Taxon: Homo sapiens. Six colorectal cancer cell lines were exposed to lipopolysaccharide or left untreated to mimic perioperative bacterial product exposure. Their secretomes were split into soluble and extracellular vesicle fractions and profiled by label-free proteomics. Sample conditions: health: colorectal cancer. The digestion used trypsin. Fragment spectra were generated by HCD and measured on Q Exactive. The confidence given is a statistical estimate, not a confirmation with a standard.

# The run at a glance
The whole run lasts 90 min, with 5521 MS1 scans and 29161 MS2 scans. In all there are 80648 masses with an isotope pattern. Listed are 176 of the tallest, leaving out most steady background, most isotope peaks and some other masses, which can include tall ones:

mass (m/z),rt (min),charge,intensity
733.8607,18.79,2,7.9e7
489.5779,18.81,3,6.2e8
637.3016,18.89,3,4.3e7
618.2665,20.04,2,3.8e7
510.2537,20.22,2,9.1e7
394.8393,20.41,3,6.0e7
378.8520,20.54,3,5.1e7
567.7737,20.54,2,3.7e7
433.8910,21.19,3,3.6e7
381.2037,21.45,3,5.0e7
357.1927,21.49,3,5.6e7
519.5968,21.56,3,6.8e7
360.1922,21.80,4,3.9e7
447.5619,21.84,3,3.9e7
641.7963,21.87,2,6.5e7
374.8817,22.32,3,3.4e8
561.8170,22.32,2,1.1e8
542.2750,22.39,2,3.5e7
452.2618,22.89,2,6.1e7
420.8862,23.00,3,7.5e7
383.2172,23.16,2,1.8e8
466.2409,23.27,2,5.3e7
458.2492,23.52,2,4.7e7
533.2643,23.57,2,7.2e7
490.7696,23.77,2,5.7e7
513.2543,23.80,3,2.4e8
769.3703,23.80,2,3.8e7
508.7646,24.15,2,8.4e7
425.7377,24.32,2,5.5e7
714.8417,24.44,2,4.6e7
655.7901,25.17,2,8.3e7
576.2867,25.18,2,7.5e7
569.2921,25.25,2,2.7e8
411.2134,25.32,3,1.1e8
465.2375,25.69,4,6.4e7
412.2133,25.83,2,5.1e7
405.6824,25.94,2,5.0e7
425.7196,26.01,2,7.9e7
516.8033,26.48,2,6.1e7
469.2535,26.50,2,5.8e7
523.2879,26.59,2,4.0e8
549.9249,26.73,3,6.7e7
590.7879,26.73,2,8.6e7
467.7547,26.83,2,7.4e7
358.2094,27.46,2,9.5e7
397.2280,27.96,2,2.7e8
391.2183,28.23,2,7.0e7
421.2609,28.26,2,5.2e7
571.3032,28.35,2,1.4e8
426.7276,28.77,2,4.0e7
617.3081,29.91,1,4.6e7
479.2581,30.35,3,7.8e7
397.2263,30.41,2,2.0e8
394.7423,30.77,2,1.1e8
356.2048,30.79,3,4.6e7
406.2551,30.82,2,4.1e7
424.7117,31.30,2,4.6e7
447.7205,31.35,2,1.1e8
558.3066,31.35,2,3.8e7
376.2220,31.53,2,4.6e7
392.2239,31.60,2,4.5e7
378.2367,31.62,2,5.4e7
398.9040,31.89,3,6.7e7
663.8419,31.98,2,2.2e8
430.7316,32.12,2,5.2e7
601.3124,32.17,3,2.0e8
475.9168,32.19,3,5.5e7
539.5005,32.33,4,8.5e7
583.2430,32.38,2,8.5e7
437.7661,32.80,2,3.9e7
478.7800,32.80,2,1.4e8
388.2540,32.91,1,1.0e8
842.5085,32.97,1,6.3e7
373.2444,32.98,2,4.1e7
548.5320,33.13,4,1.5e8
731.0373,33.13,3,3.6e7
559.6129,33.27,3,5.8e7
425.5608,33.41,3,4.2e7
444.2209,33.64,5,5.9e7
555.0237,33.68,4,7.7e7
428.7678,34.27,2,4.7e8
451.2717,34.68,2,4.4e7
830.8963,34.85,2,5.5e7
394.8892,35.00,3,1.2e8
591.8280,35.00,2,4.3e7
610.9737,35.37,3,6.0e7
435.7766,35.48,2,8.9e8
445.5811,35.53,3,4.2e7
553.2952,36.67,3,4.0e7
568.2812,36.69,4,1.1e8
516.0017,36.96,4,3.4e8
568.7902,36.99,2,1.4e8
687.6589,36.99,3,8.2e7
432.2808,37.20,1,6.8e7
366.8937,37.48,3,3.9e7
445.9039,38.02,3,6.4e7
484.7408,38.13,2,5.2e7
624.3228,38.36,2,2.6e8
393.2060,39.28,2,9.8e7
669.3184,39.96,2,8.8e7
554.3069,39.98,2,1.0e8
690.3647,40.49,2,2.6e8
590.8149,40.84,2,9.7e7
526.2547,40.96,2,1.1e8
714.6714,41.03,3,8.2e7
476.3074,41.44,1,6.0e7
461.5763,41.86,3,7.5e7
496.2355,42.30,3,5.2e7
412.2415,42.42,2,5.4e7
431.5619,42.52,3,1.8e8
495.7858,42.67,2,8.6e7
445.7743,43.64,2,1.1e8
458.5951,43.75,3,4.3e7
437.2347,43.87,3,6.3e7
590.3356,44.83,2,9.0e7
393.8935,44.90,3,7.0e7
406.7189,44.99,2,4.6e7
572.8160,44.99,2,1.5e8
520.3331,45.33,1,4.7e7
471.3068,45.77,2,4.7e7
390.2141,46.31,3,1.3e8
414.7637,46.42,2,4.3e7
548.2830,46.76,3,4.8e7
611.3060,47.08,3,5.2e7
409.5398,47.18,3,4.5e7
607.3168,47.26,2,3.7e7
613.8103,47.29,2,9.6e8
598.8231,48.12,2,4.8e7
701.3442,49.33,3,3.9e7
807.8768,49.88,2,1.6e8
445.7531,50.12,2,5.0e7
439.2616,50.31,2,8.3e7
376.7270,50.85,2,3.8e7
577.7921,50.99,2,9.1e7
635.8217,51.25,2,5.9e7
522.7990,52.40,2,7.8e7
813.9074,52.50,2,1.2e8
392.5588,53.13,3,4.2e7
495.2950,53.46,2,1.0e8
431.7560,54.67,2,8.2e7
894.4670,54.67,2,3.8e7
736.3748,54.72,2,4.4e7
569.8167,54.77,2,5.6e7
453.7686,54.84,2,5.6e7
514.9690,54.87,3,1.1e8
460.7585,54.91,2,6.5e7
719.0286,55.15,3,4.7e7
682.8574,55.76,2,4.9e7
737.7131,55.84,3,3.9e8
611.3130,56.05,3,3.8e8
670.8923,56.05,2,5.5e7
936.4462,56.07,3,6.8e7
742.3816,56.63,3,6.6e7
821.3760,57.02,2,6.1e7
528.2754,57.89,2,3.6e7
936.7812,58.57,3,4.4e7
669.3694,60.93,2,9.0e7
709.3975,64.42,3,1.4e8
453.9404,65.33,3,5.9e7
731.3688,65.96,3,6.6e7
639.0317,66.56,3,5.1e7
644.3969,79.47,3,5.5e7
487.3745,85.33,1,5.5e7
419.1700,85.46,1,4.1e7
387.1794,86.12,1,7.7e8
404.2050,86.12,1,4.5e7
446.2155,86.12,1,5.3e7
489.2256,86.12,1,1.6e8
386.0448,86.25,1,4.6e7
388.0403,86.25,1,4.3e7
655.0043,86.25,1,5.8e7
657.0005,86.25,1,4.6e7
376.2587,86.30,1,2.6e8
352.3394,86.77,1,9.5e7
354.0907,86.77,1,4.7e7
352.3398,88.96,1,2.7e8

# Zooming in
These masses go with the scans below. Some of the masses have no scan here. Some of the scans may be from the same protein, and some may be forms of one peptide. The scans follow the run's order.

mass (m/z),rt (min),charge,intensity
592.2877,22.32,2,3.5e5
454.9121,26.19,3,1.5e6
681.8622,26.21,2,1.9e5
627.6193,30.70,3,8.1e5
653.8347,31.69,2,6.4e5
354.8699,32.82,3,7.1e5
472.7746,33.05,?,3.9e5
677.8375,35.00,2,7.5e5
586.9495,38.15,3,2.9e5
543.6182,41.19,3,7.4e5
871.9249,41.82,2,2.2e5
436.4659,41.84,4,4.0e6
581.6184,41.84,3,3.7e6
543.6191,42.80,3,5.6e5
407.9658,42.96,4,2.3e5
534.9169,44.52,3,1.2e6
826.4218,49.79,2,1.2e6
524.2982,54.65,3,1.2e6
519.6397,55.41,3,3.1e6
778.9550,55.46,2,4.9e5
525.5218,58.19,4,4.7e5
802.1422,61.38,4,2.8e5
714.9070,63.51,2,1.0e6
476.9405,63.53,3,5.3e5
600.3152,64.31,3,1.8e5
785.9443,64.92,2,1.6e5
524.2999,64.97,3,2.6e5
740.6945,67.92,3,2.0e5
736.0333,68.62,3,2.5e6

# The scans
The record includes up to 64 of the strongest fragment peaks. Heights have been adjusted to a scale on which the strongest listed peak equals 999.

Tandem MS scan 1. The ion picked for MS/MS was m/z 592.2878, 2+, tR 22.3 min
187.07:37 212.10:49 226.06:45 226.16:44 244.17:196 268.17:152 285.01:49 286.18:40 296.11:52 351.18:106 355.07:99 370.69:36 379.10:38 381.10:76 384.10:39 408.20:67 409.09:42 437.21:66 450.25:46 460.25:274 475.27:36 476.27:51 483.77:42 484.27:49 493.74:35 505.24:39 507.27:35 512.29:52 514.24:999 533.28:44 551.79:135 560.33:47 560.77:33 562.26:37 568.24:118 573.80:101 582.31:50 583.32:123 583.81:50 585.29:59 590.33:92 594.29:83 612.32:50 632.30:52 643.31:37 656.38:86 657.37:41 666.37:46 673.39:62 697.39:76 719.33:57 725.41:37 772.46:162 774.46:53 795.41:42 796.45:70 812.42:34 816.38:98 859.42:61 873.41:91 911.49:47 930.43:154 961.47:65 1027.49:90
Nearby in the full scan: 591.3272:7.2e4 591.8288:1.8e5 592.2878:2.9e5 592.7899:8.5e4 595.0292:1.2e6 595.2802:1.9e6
Fragment annotation: y4 = 460.25, y6 +GD = 632.30, y7 +S = 719.33, y8 +P = 816.38, y9 +G = 873.41, y9++ = 437.21, y10 +G = 930.43, y11 +P = 1027.49, y11++ = 514.24, y11-H2O++ = 505.24, a3 = 226.16, int(PGG) = 212.10
First choice: GVPGGPSGDPTSR (99%)

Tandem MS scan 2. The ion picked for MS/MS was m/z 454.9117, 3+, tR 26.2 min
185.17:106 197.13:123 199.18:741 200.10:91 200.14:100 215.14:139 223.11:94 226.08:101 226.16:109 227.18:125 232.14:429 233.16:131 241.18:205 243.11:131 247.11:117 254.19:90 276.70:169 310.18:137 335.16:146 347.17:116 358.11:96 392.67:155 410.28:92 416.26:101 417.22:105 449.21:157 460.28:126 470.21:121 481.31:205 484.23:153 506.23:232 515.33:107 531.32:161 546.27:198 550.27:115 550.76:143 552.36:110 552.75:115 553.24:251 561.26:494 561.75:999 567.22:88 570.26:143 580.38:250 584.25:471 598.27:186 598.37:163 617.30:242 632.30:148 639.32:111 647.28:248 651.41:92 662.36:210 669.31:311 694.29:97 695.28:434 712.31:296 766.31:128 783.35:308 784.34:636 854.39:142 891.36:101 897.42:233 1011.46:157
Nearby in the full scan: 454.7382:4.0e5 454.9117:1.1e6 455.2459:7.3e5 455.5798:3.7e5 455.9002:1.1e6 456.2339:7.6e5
Fragment annotation: y2 +YK = 310.18, y3 +C[Carbamidomethyl] = 470.21, y4 +N = 584.25, y5 +Q = 712.31, y6 +A = 783.35, y7 +A = 854.39, b2 +PK = 226.16, b4 +IA = 410.28, b6 +VA = 580.38, b7 +A = 651.41, y4-NH3 = 567.22, y5-NH3 = 695.28, y6-NH3 = 766.31, b4-NH3++ = 197.13
First choice: PKIAVAAQNC[Carbamidomethyl]YK (99%)

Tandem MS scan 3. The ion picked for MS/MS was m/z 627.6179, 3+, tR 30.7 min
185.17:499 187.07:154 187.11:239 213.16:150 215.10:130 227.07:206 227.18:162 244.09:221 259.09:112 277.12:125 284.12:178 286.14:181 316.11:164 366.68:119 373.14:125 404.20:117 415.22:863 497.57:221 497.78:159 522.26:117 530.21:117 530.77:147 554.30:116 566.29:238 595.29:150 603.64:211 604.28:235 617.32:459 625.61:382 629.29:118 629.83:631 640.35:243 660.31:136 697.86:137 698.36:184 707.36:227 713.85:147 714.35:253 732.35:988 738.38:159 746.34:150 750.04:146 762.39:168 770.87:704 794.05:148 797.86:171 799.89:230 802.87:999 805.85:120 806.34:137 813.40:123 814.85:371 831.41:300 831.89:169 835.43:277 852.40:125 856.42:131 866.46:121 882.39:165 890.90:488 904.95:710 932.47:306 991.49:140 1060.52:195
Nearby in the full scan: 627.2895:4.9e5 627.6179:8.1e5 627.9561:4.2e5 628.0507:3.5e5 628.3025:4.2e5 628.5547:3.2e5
Fragment annotation: -
First choice: not identified

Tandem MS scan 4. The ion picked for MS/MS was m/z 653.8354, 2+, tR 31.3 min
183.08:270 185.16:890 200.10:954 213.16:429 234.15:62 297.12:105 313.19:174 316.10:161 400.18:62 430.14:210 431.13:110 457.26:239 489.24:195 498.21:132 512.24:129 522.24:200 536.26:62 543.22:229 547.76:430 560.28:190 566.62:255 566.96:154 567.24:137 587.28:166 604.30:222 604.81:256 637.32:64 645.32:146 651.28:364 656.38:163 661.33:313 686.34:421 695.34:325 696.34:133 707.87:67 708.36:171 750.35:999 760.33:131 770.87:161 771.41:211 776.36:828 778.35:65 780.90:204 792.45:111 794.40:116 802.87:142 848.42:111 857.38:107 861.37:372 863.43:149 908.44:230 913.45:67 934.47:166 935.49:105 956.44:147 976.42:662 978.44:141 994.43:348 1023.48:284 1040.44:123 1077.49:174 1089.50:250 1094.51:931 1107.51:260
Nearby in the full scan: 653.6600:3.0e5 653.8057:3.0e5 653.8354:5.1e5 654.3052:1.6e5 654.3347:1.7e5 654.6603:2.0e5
Fragment annotation: y2 +SK = 234.15, y4 +DW[Dioxidation] = 567.24, y5 +K = 695.34, y6 +V = 794.40, y7 +N = 908.44, y8 +D = 1023.48, y8++ = 512.24, y9 +A = 1094.51, y9++ = 547.76, y10++ +I = 604.30, b2 +VI = 213.16, y9-NH3 = 1077.49, a2 = 185.16, precursor-NH3++ = 645.32, int(ADNV) = 400.18, y10++ isotope = 604.81
First choice: VIADNVKDW[Dioxidation]SK (85%)

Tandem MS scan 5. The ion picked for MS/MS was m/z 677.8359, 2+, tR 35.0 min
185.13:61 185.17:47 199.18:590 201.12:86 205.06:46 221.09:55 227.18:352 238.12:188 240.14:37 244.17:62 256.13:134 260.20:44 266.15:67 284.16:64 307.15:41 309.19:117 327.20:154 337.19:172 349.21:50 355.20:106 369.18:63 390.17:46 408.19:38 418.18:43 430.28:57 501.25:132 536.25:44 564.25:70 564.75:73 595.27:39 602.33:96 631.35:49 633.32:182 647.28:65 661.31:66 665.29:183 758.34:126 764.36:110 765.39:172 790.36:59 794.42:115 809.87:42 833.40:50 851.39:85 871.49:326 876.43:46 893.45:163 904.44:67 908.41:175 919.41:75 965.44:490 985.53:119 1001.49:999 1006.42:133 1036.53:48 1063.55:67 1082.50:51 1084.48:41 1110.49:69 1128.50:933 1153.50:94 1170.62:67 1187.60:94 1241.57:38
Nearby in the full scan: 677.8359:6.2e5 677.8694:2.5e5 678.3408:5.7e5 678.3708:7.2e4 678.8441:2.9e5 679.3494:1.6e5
Fragment annotation: y2 +C[Carbamidomethyl]K = 307.15, y5 +GAT[Formyl] = 564.25, y6 +T = 665.29, y7 +V = 764.36, y8 +S = 851.39, y9 +G = 908.41, y10 +G = 965.44, y11 +Y = 1128.50, y11++ = 564.75, y12 +I = 1241.57, b2 +II = 227.18, y3-H2O = 418.18, y6-H2O = 647.28, y11-H2O = 1110.49, a2 = 199.18
First choice: IIYGGSVTGAT[Formyl]C[Carbamidomethyl]K (45%); or IIYGGSVT[Formyl]GATC[Carbamidomethyl]K (40%)
Localization is not certain.

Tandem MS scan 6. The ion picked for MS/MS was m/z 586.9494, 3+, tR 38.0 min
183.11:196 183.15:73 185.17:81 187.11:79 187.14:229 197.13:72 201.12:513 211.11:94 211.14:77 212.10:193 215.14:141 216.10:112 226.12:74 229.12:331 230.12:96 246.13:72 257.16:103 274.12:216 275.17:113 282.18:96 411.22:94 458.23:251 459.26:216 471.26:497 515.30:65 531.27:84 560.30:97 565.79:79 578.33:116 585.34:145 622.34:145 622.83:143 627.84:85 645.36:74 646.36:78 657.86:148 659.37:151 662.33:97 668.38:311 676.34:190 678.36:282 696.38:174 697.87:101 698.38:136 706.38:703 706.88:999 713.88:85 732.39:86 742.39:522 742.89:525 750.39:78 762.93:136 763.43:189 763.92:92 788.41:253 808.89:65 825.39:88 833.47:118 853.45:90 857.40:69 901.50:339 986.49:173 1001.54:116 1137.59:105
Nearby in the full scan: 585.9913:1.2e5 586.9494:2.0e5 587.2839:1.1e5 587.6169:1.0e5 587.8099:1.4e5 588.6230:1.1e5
Fragment annotation: y10++ = 627.84, y11++ +T = 678.36, y12++ +A = 713.88, y13++ +G = 742.39, y13++ isotope = 742.89
First choice: DC[Carbamidomethyl]GATW[Oxidation]VVLGHSERR (30%)

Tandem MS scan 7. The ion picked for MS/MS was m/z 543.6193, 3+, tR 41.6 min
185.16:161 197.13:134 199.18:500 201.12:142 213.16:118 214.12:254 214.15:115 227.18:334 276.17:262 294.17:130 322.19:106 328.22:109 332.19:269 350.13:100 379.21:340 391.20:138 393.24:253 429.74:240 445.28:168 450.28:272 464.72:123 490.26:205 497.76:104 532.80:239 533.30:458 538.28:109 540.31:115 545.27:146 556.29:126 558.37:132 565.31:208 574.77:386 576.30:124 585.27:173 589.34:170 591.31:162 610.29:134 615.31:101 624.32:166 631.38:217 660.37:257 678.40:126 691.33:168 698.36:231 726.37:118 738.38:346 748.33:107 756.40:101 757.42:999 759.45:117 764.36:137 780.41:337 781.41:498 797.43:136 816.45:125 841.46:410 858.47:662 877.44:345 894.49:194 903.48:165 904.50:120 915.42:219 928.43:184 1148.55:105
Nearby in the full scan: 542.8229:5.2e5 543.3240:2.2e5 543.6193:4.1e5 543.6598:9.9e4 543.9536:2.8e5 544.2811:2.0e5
Fragment annotation: y3 +GQK = 332.19, y4 +I = 445.28, y5 +L = 558.37, y7 +DE[Methyl] = 816.45, y8 +S = 903.48, y10++ +GE = 545.27, b2 +RH = 294.17, b3 +V = 393.24, b4 +F = 540.31, b6 +GE = 726.37, b8 +SD = 928.43, b8++ = 464.72, y11-NH3++ = 610.29
First choice: RHVFGESDE[Methyl]LIGQK (40%)

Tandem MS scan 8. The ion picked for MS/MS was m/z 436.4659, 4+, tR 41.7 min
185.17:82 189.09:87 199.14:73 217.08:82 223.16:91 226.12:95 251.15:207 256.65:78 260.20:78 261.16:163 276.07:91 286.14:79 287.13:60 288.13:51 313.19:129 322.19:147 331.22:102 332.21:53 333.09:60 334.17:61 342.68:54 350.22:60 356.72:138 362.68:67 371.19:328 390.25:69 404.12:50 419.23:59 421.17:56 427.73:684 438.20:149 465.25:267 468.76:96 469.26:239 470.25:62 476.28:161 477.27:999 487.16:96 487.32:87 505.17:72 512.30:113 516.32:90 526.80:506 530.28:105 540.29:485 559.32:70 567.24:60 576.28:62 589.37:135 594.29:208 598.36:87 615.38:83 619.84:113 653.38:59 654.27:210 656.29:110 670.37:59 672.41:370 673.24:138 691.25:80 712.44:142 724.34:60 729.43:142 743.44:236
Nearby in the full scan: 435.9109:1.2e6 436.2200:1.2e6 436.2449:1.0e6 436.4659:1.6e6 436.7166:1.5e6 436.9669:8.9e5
Fragment annotation: y2 +RR = 331.22, y5++ +HSE = 342.68, y6++ +G = 371.19, y7++ +L = 427.73, y8++ +V = 477.27, y9++ +V = 526.80, y10++ +W = 619.84, y11++ +T = 670.37, b2 +DC[Carbamidomethyl] = 276.07, b3 +G = 333.09, b4 +A = 404.12, b5 +T = 505.17, b6 +W = 691.25, y5-NH3++ = 334.17, y6-NH3 = 724.34, y6-NH3++ = 362.68, y7-NH3++ = 419.23, y8-NH3++ = 468.76, b5-H2O = 487.16, b6-H2O = 673.24, int(SE-CO) = 189.09, int(VV) = 199.14, int(SE) = 217.08, int(TW) = 288.13
First choice: DC[Carbamidomethyl]GATWVVLGHSERR (99%)
Likely interfering peptide: HLVDEPQNLIK [z=3] - b2 = 251.15, y2 = 260.20, b3 = 350.22, b4 = 465.25, y4 = 487.32, b5 = 594.29, y5 = 615.38, y6 = 712.44

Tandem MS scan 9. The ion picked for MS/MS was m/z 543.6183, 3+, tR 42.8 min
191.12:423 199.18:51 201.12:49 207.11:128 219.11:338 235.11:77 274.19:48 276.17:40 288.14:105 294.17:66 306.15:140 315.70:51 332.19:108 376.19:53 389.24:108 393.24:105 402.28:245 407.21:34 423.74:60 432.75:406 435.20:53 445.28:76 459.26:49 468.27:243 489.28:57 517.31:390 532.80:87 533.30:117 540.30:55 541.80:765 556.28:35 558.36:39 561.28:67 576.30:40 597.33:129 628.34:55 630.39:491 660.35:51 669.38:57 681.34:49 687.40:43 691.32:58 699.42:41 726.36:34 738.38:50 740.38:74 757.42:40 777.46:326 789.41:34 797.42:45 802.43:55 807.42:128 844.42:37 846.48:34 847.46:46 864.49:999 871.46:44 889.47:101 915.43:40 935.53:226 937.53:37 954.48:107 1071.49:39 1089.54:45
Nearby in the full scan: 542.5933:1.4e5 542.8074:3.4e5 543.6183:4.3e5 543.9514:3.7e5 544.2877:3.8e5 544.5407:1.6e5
Fragment annotation: y3 +GQK = 332.19, y4 +I = 445.28, y5 +L = 558.36, y6 +E = 687.40, y7 +D = 802.43, y8 +S = 889.47, y10 +GE[Methyl] = 1089.54, b2 +RH = 294.17, b3 +V = 393.24, b4 +F = 540.30, b5 +G = 597.33, b6 +E[Methyl] = 740.38, b9 +SDE = 1071.49, y6-H2O = 669.38, y8-H2O = 871.46
First choice: RHVFGE[Methyl]SDELIGQK (40%)

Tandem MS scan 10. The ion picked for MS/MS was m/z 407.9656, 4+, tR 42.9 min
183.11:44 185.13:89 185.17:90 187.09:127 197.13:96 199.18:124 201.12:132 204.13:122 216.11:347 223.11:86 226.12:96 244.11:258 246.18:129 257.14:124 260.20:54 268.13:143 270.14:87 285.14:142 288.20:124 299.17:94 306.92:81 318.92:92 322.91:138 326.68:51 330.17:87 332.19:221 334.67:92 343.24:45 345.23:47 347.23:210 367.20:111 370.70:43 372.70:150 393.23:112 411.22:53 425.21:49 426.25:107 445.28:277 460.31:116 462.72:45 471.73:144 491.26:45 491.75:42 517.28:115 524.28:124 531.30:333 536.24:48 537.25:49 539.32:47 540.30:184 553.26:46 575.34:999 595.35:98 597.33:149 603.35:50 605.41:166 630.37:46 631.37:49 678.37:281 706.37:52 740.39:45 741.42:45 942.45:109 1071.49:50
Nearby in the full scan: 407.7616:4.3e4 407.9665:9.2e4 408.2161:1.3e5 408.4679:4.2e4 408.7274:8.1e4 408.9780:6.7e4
Fragment annotation: y3 +GQK = 332.19, y4 +I = 445.28, y12++++ = 334.67, b3 +RHV = 393.23, b4 +F = 540.30, b5 +G = 597.33, b5++ = 299.17, b6 +E[Methyl] = 740.39, b6++ = 370.70, b8 +SD = 942.45, b8++ = 471.73, b9 +E = 1071.49, b9++ = 536.24, b8-H2O++ = 462.72
First choice: RHVFGE[Methyl]SDELIGQK (90%)

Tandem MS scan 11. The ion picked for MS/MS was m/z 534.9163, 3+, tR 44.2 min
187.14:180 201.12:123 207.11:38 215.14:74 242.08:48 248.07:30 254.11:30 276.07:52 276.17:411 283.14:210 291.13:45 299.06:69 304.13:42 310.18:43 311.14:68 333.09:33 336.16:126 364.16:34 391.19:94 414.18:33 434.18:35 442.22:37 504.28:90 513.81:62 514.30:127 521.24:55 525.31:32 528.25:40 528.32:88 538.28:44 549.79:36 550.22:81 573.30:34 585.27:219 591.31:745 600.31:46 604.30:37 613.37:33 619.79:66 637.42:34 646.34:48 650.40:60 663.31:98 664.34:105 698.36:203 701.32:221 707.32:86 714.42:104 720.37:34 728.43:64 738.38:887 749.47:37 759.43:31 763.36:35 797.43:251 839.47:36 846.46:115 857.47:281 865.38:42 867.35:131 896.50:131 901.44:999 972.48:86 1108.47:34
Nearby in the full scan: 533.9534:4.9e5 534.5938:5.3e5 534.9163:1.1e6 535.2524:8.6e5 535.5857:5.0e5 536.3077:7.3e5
Relative to scan 8, this peptide measures about 140.11 Da lighter. Shared peaks include scan 8's b2 and b3. Shifted by that mass, divided by the ion's charge: that scan's y10++ to 549.79 (y9++ here), y11++ to 600.31 (y10++ here).
Fragment annotation: y3 +SER = 391.19, y4 +H = 528.25, y5 +G = 585.27, y6 +L = 698.36, y7 +V = 797.43, y8 +V = 896.50, y9++ +W[Oxidation] = 549.79, y10++ +T = 600.31, y12++ +GA = 664.34, b2 +DC[Carbamidomethyl] = 276.07, b3 +G = 333.09, y10-H2O++ = 591.31, a2 = 248.07, int(W[Oxidation]VVL) = 514.30
First choice: DC[Carbamidomethyl]GATW[Oxidation]VVLGHSER (90%)

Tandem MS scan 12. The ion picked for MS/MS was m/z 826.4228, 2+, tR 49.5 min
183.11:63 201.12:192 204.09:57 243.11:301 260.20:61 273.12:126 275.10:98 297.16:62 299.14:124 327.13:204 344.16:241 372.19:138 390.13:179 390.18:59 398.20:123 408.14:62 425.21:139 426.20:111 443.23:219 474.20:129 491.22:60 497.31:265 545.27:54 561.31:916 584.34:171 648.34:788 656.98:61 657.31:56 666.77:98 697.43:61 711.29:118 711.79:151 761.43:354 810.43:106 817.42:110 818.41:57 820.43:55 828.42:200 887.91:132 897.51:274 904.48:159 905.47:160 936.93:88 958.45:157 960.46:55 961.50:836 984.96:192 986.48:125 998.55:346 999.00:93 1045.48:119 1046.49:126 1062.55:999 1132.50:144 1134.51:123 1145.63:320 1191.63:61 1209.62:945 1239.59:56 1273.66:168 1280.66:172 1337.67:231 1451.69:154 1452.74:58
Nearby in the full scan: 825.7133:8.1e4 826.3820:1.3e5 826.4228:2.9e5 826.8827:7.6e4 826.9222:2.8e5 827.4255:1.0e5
Fragment annotation: y2 +IK = 260.20, y5 +PGM[Oxidation] = 561.31, y6 +S = 648.34, y7 +I = 761.43, y8 +E[Methyl] = 904.48, y9 +G = 961.50, y10 +T = 1062.55, y11 +F = 1209.62, y12 +A = 1280.66, y13 +G = 1337.67, b2 +VT = 201.12, b4 +NG = 372.19, b5 +A = 443.23, y5-CH4SO = 497.31, y6-CH4SO = 584.34, y7-CH4SO = 697.43, y9-CH4SO = 897.51, y10-CH4SO = 998.55, y11-CH4SO = 1145.63, b2-H2O = 183.11, b3-H2O = 297.16, b5-H2O = 425.21, b5-NH3 = 426.20, precursor-H2O++ = 817.42, int(NGA) = 243.11, int(TNG) = 273.12, int(TNGA) = 344.16, int(NGAF) = 390.18
First choice: VTNGAFTGE[Methyl]ISPGM[Oxidation]IK (70%); or VTNGAFTGE[Methyl]ISP[Oxidation]GMIK (15%)
Localization is not certain.

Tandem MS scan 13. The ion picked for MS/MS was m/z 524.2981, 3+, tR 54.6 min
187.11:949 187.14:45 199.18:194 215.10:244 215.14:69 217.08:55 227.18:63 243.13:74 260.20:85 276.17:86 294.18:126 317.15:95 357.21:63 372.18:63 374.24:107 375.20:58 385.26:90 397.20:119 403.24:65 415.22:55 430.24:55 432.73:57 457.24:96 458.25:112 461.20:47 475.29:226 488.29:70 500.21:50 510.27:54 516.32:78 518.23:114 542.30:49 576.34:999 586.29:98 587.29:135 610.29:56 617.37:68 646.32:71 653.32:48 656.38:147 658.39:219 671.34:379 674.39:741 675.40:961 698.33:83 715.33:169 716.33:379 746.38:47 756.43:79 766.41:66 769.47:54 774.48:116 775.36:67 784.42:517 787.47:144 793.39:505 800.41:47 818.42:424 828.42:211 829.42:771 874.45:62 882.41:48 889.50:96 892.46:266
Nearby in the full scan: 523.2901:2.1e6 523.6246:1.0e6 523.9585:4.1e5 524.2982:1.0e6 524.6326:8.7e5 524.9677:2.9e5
Fragment annotation: y5 = 516.32, y7 +GT = 674.39, y8 +I = 787.47, b5 = 542.30, b6 +E = 671.34, b7 +L = 784.42, y7-H2O = 656.38, y8-H2O = 769.47, b6-H2O = 653.32, b7-H2O = 766.41
First choice: KQS[Formyl]LGELIGTLNAAK (25%); or K[Formyl]QSLGELIGTLNAAK (5%)
Localization is not certain.

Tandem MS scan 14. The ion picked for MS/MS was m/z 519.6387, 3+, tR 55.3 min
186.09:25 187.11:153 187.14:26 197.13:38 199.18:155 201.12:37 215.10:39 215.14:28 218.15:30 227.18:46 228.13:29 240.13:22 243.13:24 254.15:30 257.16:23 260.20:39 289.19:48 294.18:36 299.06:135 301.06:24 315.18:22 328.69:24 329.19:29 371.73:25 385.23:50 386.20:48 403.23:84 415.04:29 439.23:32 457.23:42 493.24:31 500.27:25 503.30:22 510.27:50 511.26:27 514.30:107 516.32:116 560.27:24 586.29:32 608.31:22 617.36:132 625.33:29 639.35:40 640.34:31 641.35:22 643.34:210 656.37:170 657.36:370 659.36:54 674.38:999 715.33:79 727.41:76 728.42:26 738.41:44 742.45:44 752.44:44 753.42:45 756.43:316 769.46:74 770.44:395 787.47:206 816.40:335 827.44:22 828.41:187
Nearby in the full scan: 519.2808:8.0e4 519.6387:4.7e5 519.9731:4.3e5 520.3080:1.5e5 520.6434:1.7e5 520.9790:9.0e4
Fragment annotation: y2 +AK = 218.15, y3 +A = 289.19, y4 +N = 403.23, y5 +L = 516.32, y6 +T = 617.36, y7 +G = 674.38, y8 +I = 787.47, b2 +KQ = 257.16, b5 +SLG = 514.30, b6 +E[Methyl] = 657.36, b6++ = 329.19, b7 +L = 770.44, y2-NH3 = 201.12, y4-NH3 = 386.20, y7-H2O = 656.37, y7-H2O++ = 328.69, y8-H2O = 769.46, y8-H2O++ = 385.23, b2-NH3 = 240.13, b6-H2O = 639.35, b6-NH3 = 640.34, b7-H2O = 752.44, b7-NH3 = 753.42, a7 = 742.45, int(NA) = 186.09, int(TL-CO) = 187.14, int(TL-H2O) = 197.13, int(LI-CO) = 199.18, int(TL) = 215.14, int(LI) = 227.18, int(LN) = 228.13
First choice: KQSLGE[Methyl]LIGTLNAAK (90%)

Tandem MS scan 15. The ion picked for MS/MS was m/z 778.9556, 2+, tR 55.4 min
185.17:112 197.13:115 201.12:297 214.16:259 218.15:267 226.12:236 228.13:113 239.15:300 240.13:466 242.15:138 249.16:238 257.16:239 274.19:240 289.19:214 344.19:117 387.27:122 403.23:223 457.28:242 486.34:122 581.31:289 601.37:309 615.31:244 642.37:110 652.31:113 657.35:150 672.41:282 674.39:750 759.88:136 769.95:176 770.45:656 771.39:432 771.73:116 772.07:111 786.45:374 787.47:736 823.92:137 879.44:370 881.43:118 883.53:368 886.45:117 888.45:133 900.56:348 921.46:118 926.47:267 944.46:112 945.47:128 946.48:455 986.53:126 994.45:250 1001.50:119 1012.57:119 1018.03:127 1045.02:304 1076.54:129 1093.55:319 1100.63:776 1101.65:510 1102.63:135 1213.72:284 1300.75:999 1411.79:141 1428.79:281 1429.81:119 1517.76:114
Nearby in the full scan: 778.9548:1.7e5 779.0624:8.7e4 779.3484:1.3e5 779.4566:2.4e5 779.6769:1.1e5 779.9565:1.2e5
Same neutral mass as scan 14, in a different charge state and at about the same time. Shared peaks include that scan's b2, b7, y2, y3, y4, y7 and y8.
Fragment annotation: y2 +AK = 218.15, y3 +A = 289.19, y4 +N = 403.23, y7 +GTL = 674.39, y8 +I = 787.47, y9 +L = 900.56, y11 +GE[Methyl] = 1100.63, y12 +L = 1213.72, y13 +S = 1300.75, b2 +KQ = 257.16, b3 +S = 344.19, b4 +L = 457.28, b7 +GE[Methyl]L = 770.45, b8 +I = 883.53, y2-NH3 = 201.12, y13-NH3++ = 642.37, y14-NH3 = 1411.79, b2-H2O = 239.15, b2-NH3 = 240.13, precursor-H2O++ = 769.95, int(LN) = 228.13
First choice: KQSLGE[Methyl]LIGTLNAAK (85%)

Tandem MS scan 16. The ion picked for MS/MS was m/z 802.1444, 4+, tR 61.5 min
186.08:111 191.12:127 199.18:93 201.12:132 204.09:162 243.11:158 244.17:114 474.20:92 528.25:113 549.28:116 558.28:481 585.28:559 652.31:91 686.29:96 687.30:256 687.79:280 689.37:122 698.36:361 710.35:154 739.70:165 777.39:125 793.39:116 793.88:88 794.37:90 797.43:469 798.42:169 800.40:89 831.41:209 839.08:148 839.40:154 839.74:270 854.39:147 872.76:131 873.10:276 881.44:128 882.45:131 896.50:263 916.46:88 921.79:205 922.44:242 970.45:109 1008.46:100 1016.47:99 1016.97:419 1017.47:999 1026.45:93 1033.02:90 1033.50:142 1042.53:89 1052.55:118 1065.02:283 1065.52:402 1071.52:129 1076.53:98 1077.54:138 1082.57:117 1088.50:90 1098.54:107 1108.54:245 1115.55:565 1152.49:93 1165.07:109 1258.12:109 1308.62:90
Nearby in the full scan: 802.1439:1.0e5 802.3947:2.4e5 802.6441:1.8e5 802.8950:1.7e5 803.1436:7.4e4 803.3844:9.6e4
Against scan 11, the neutral mass is about 1602.82 Da heavier. The peaks in common include that scan's y4, y5, y6, y7 and y8.
Fragment annotation: y4 = 528.25, y5 +G = 585.28, y6 +L = 698.36, y7 +V = 797.43, y8 +V = 896.50, y9 +W = 1082.57, y14++ = 793.88, y19++ = 1065.02, y19+++ = 710.35, y20++ +S = 1108.54, y21++ +I = 1165.07, y23++ +GE = 1258.12, y23+++ = 839.08, y24++ +T = 1308.62, y24+++ = 872.76, y25+++ +F = 921.79, b2 +VT = 201.12, b11 = 1077.54, y19-CH4SO++ = 1033.02, int(NGA) = 243.11, y24+++ isotope = 873.10, y19++ isotope = 1065.52
First choice: VTNGAFTGEISPGM[Oxidation]IKDC[Carbamidomethyl]GATWVVLGHSER (90%)

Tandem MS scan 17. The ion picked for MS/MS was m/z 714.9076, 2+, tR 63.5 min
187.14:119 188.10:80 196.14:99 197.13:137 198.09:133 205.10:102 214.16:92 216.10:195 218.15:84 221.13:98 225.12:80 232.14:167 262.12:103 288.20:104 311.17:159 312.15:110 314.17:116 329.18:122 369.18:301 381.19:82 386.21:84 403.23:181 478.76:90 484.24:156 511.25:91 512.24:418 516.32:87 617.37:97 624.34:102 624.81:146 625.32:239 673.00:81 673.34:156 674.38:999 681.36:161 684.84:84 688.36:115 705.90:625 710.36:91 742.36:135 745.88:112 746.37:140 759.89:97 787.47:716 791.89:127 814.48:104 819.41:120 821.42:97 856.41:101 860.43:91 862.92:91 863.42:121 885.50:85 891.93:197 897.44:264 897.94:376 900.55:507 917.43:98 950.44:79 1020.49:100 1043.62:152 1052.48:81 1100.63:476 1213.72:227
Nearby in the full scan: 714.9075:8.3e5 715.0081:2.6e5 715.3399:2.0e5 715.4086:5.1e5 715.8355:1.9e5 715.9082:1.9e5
Against scan 14, the neutral mass is about 128.09 Da lighter. Shared peaks include that scan's y2, y4, y5, y7 and y8. Moved by the same mass: that scan's b5 to 386.21 (b4 here).
Fragment annotation: y2 +AK = 218.15, y4 +NA = 403.23, y5 +L = 516.32, y7 +GT = 674.38, y8 +I = 787.47, y9 +L = 900.55, y10 +E[Methyl] = 1043.62, y11 +G = 1100.63, y12 +L = 1213.72, b2 +QS = 216.10, b3 +L = 329.18, b4 +G = 386.21, b2-H2O = 198.09, b3-H2O = 311.17, b3-NH3 = 312.15, b4-NH3 = 369.18, b5-H2O = 511.25, b5-NH3 = 512.24, b6-H2O = 624.34, b6-NH3 = 625.32, a2 = 188.10, precursor-H2O++ = 705.90, int(LGE[Methyl]) = 314.17
First choice: QSLGE[Methyl]LIGTLNAAK (90%)

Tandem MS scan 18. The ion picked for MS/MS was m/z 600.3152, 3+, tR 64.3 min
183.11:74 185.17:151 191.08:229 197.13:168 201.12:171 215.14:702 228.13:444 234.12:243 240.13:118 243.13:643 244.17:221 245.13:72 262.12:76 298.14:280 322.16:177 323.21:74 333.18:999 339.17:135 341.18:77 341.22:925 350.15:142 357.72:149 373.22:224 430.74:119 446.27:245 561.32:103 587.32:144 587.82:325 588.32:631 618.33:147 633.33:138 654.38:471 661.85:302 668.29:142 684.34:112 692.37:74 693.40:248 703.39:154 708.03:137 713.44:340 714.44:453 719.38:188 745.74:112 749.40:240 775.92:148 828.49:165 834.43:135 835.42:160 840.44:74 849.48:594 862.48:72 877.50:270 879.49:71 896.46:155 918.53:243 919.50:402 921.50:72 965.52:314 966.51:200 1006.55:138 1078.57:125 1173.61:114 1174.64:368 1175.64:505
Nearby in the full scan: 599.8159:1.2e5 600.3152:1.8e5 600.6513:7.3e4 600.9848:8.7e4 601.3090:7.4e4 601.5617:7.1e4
Fragment annotation: y3 +GEK = 333.18, y4 +I = 446.27, y6 +AC[Trioxidation] = 668.29, b7 = 692.37, b8 +G = 749.40, b9 +L = 862.48, b10 +G = 919.50
First choice: VAHALAEGLGVIAC[Trioxidation]IGEK (35%)

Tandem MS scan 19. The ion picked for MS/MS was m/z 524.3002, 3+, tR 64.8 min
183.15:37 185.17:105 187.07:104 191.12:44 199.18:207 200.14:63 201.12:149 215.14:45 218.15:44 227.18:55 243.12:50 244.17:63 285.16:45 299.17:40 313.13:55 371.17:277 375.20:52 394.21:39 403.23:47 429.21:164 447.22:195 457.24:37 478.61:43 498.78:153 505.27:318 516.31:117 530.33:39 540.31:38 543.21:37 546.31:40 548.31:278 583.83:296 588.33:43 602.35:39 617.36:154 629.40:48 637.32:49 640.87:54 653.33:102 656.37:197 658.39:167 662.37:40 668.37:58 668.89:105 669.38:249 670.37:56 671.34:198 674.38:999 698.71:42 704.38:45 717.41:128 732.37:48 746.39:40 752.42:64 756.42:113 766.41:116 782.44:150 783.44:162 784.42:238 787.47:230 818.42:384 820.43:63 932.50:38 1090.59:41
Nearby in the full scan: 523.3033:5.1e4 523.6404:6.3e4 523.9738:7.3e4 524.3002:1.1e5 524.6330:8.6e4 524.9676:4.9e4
Against scan 15, this peptide measures about 13.98 Da heavier. Shared peaks include scan 15's y2, y4, y7 and y8. Moved by the same mass: scan 15's b7 to 784.42.
Fragment annotation: y2 +AK = 218.15, y4 +NA = 403.23, y5 +L = 516.31, y6 +T = 617.36, y7 +G = 674.38, y8 +I = 787.47, b2 +K[Formyl]Q = 285.16, b6 = 671.34, b7 +L = 784.42, y2-H2O = 200.14, y2-NH3 = 201.12, y7-H2O = 656.37, b6-H2O = 653.33, b7-H2O = 766.41, b13-H2O++ = 668.37, b14-NH3++ = 704.38, a7 = 756.42, int(LNA) = 299.17
First choice: K[Formyl]QSLGELIGTLNAAK (65%); or [Formyl]-KQSLGELIGTLNAAK (15%)
Localization is not certain.

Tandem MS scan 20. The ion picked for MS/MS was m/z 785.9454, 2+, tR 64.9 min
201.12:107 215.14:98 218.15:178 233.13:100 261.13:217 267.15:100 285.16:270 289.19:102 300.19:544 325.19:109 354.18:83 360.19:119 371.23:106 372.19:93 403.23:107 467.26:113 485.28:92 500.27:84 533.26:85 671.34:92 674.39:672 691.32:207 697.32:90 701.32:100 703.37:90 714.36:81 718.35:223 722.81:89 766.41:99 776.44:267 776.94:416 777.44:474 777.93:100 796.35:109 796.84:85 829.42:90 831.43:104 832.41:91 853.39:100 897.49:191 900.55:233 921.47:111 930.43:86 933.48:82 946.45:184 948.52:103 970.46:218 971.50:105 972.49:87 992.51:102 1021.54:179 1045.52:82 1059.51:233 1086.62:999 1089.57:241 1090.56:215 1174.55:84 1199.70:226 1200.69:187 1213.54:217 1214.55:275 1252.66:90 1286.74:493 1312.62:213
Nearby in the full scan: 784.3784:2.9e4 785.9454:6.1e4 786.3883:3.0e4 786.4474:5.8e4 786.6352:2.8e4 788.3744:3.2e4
Against scan 15, this peptide measures about 13.98 Da heavier. Shared peaks include that scan's y2, y3, y4, y7 and y9. Shifted by that mass: scan 15's b8 to 897.49.
Fragment annotation: y2 +AK = 218.15, y3 +A = 289.19, y4 +N = 403.23, y7 +GTL = 674.39, y9 +LI = 900.55, y11 +GE = 1086.62, y12 +L = 1199.70, y13 +S = 1286.74, b2 +[Formyl]-KQ = 285.16, b3 +S = 372.19, b4 +L = 485.28, b6 +GE = 671.34, b8 +LI = 897.49, y2-NH3 = 201.12, b2-H2O = 267.15, b3-H2O = 354.18, b4-H2O = 467.26, b7-H2O = 766.41, precursor-H2O++ = 776.94, precursor-NH3++ = 777.44, int(TL) = 215.14
First choice: [Formyl]-KQSLGELIGTLNAAK (70%); or K[Formyl]QSLGELIGTLNAAK (15%)
Localization is not certain.

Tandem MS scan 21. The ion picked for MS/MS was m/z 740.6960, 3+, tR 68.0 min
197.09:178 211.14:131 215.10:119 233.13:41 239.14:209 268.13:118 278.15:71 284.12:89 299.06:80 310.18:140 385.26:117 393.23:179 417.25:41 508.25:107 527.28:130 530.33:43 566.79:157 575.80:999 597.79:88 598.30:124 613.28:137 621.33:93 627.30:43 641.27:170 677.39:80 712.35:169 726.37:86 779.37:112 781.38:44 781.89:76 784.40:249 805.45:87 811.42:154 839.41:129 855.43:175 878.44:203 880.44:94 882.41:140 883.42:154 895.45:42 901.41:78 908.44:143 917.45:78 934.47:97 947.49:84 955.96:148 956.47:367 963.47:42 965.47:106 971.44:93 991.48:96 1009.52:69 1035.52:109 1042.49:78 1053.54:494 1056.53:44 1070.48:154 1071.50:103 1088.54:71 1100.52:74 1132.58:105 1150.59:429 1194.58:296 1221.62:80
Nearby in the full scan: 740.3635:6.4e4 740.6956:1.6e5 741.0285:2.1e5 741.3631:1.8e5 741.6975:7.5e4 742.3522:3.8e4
Fragment annotation: y3 +FAR = 393.23, y4 +D = 508.25, y5 +I = 621.33, y6 +Y = 784.40, y7 +A = 855.43, y8 +T = 956.47, y9 +P = 1053.54, y9++ = 527.28, y10 +P = 1150.59, y10++ = 575.80, y11 +A = 1221.62, b6 = 641.27, b8 +VV = 839.41, b10 +C[Carbamidomethyl]A = 1070.48, y9-H2O = 1035.52, y10-H2O = 1132.58, y10-H2O++ = 566.79, y14-H2O++ = 781.38, y14-NH3++ = 781.89, b3-H2O = 278.15, a6 = 613.28, a8 = 811.42, a10 = 1042.49, int(PAD) = 284.12
First choice: [Formyl]-VPADTEVVC[Carbamidomethyl]APPTAYIDFAR (70%); or VPADT[Formyl]EVVC[Carbamidomethyl]APPTAYIDFAR (5%)
Localization is not certain.

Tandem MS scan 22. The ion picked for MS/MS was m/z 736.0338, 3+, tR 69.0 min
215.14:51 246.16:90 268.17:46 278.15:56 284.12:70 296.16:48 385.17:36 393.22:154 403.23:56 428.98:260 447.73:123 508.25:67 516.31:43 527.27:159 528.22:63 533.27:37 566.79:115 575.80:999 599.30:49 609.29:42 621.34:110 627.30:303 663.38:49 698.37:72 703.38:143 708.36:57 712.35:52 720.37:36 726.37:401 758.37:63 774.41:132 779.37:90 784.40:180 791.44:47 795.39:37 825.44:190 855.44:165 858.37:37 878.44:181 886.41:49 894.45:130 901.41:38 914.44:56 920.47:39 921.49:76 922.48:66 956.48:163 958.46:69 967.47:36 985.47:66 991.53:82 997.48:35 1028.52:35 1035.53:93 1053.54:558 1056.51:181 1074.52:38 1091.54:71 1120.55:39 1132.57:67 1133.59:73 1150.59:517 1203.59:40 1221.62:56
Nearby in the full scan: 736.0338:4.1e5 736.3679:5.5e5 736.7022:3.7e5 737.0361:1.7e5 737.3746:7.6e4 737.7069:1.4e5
Fragment annotation: -
First choice: no peptide assigned

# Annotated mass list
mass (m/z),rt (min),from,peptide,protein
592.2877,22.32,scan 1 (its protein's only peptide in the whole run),GVPGGPSGDPTSR,ADAMTS15 (rests on one peptide)
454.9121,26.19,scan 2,PKIAVAAQNC[Carbamidomethyl]YK,TPI1
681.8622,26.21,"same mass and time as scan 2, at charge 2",PKIAVAAQNC[Carbamidomethyl]YK,TPI1
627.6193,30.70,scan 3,no label,-
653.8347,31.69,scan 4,VIADNVKDW[Dioxidation]SK,TPI1
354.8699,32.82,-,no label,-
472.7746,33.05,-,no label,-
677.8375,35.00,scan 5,IIYGGSVTGAT[Formyl]C[Carbamidomethyl]K (site uncertain),TPI1
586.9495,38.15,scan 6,DC[Carbamidomethyl]GATW[Oxidation]VVLGHSERR (only a guess),"TPI1, if the peptide is right"
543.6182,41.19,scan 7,RHVFGESDE[Methyl]LIGQK (only a guess),"TPI1, if the peptide is right"
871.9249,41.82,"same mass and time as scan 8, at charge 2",DC[Carbamidomethyl]GATWVVLGHSERR,TPI1
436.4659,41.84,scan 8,DC[Carbamidomethyl]GATWVVLGHSERR,TPI1
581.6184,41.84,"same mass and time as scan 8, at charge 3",DC[Carbamidomethyl]GATWVVLGHSERR,TPI1
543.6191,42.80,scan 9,RHVFGE[Methyl]SDELIGQK (only a guess),"TPI1, if the peptide is right"
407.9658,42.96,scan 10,RHVFGE[Methyl]SDELIGQK,TPI1
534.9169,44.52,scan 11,DC[Carbamidomethyl]GATW[Oxidation]VVLGHSER,TPI1
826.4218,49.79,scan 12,VTNGAFTGE[Methyl]ISPGM[Oxidation]IK (site uncertain),TPI1
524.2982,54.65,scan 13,KQS[Formyl]LGELIGTLNAAK (only a guess),"TPI1, if the peptide is right"
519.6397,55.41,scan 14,KQSLGE[Methyl]LIGTLNAAK,TPI1
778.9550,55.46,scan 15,KQSLGE[Methyl]LIGTLNAAK,TPI1
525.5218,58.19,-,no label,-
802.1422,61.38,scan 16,VTNGAFTGEISPGM[Oxidation]IKDC[Carbamidomethyl]GATWVVLGHSER,TPI1
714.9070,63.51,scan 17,QSLGE[Methyl]LIGTLNAAK,TPI1
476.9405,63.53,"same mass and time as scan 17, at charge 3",QSLGE[Methyl]LIGTLNAAK,TPI1
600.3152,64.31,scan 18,VAHALAEGLGVIAC[Trioxidation]IGEK (only a guess),"TPI1, if the peptide is right"
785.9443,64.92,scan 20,[Formyl]-KQSLGELIGTLNAAK (site uncertain),TPI1
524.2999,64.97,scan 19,K[Formyl]QSLGELIGTLNAAK (site uncertain),TPI1
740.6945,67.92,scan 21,[Formyl]-VPADTEVVC[Carbamidomethyl]APPTAYIDFAR (uncertain),"TPI1, if the peptide is right"
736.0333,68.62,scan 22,no label,-

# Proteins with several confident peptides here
- Scans 2, 4, 5, 8, 10, 11, 12, 14, 15, 16, 17, 19 and 20: 10 peptides of Triosephosphate isomerase (TPI1, P60174). These scans cover residues 19-33, 58-113, 150-160 and 207-219 of its 249 residues. Scans 6, 7, 9, 13, 18 and 21 may belong here too.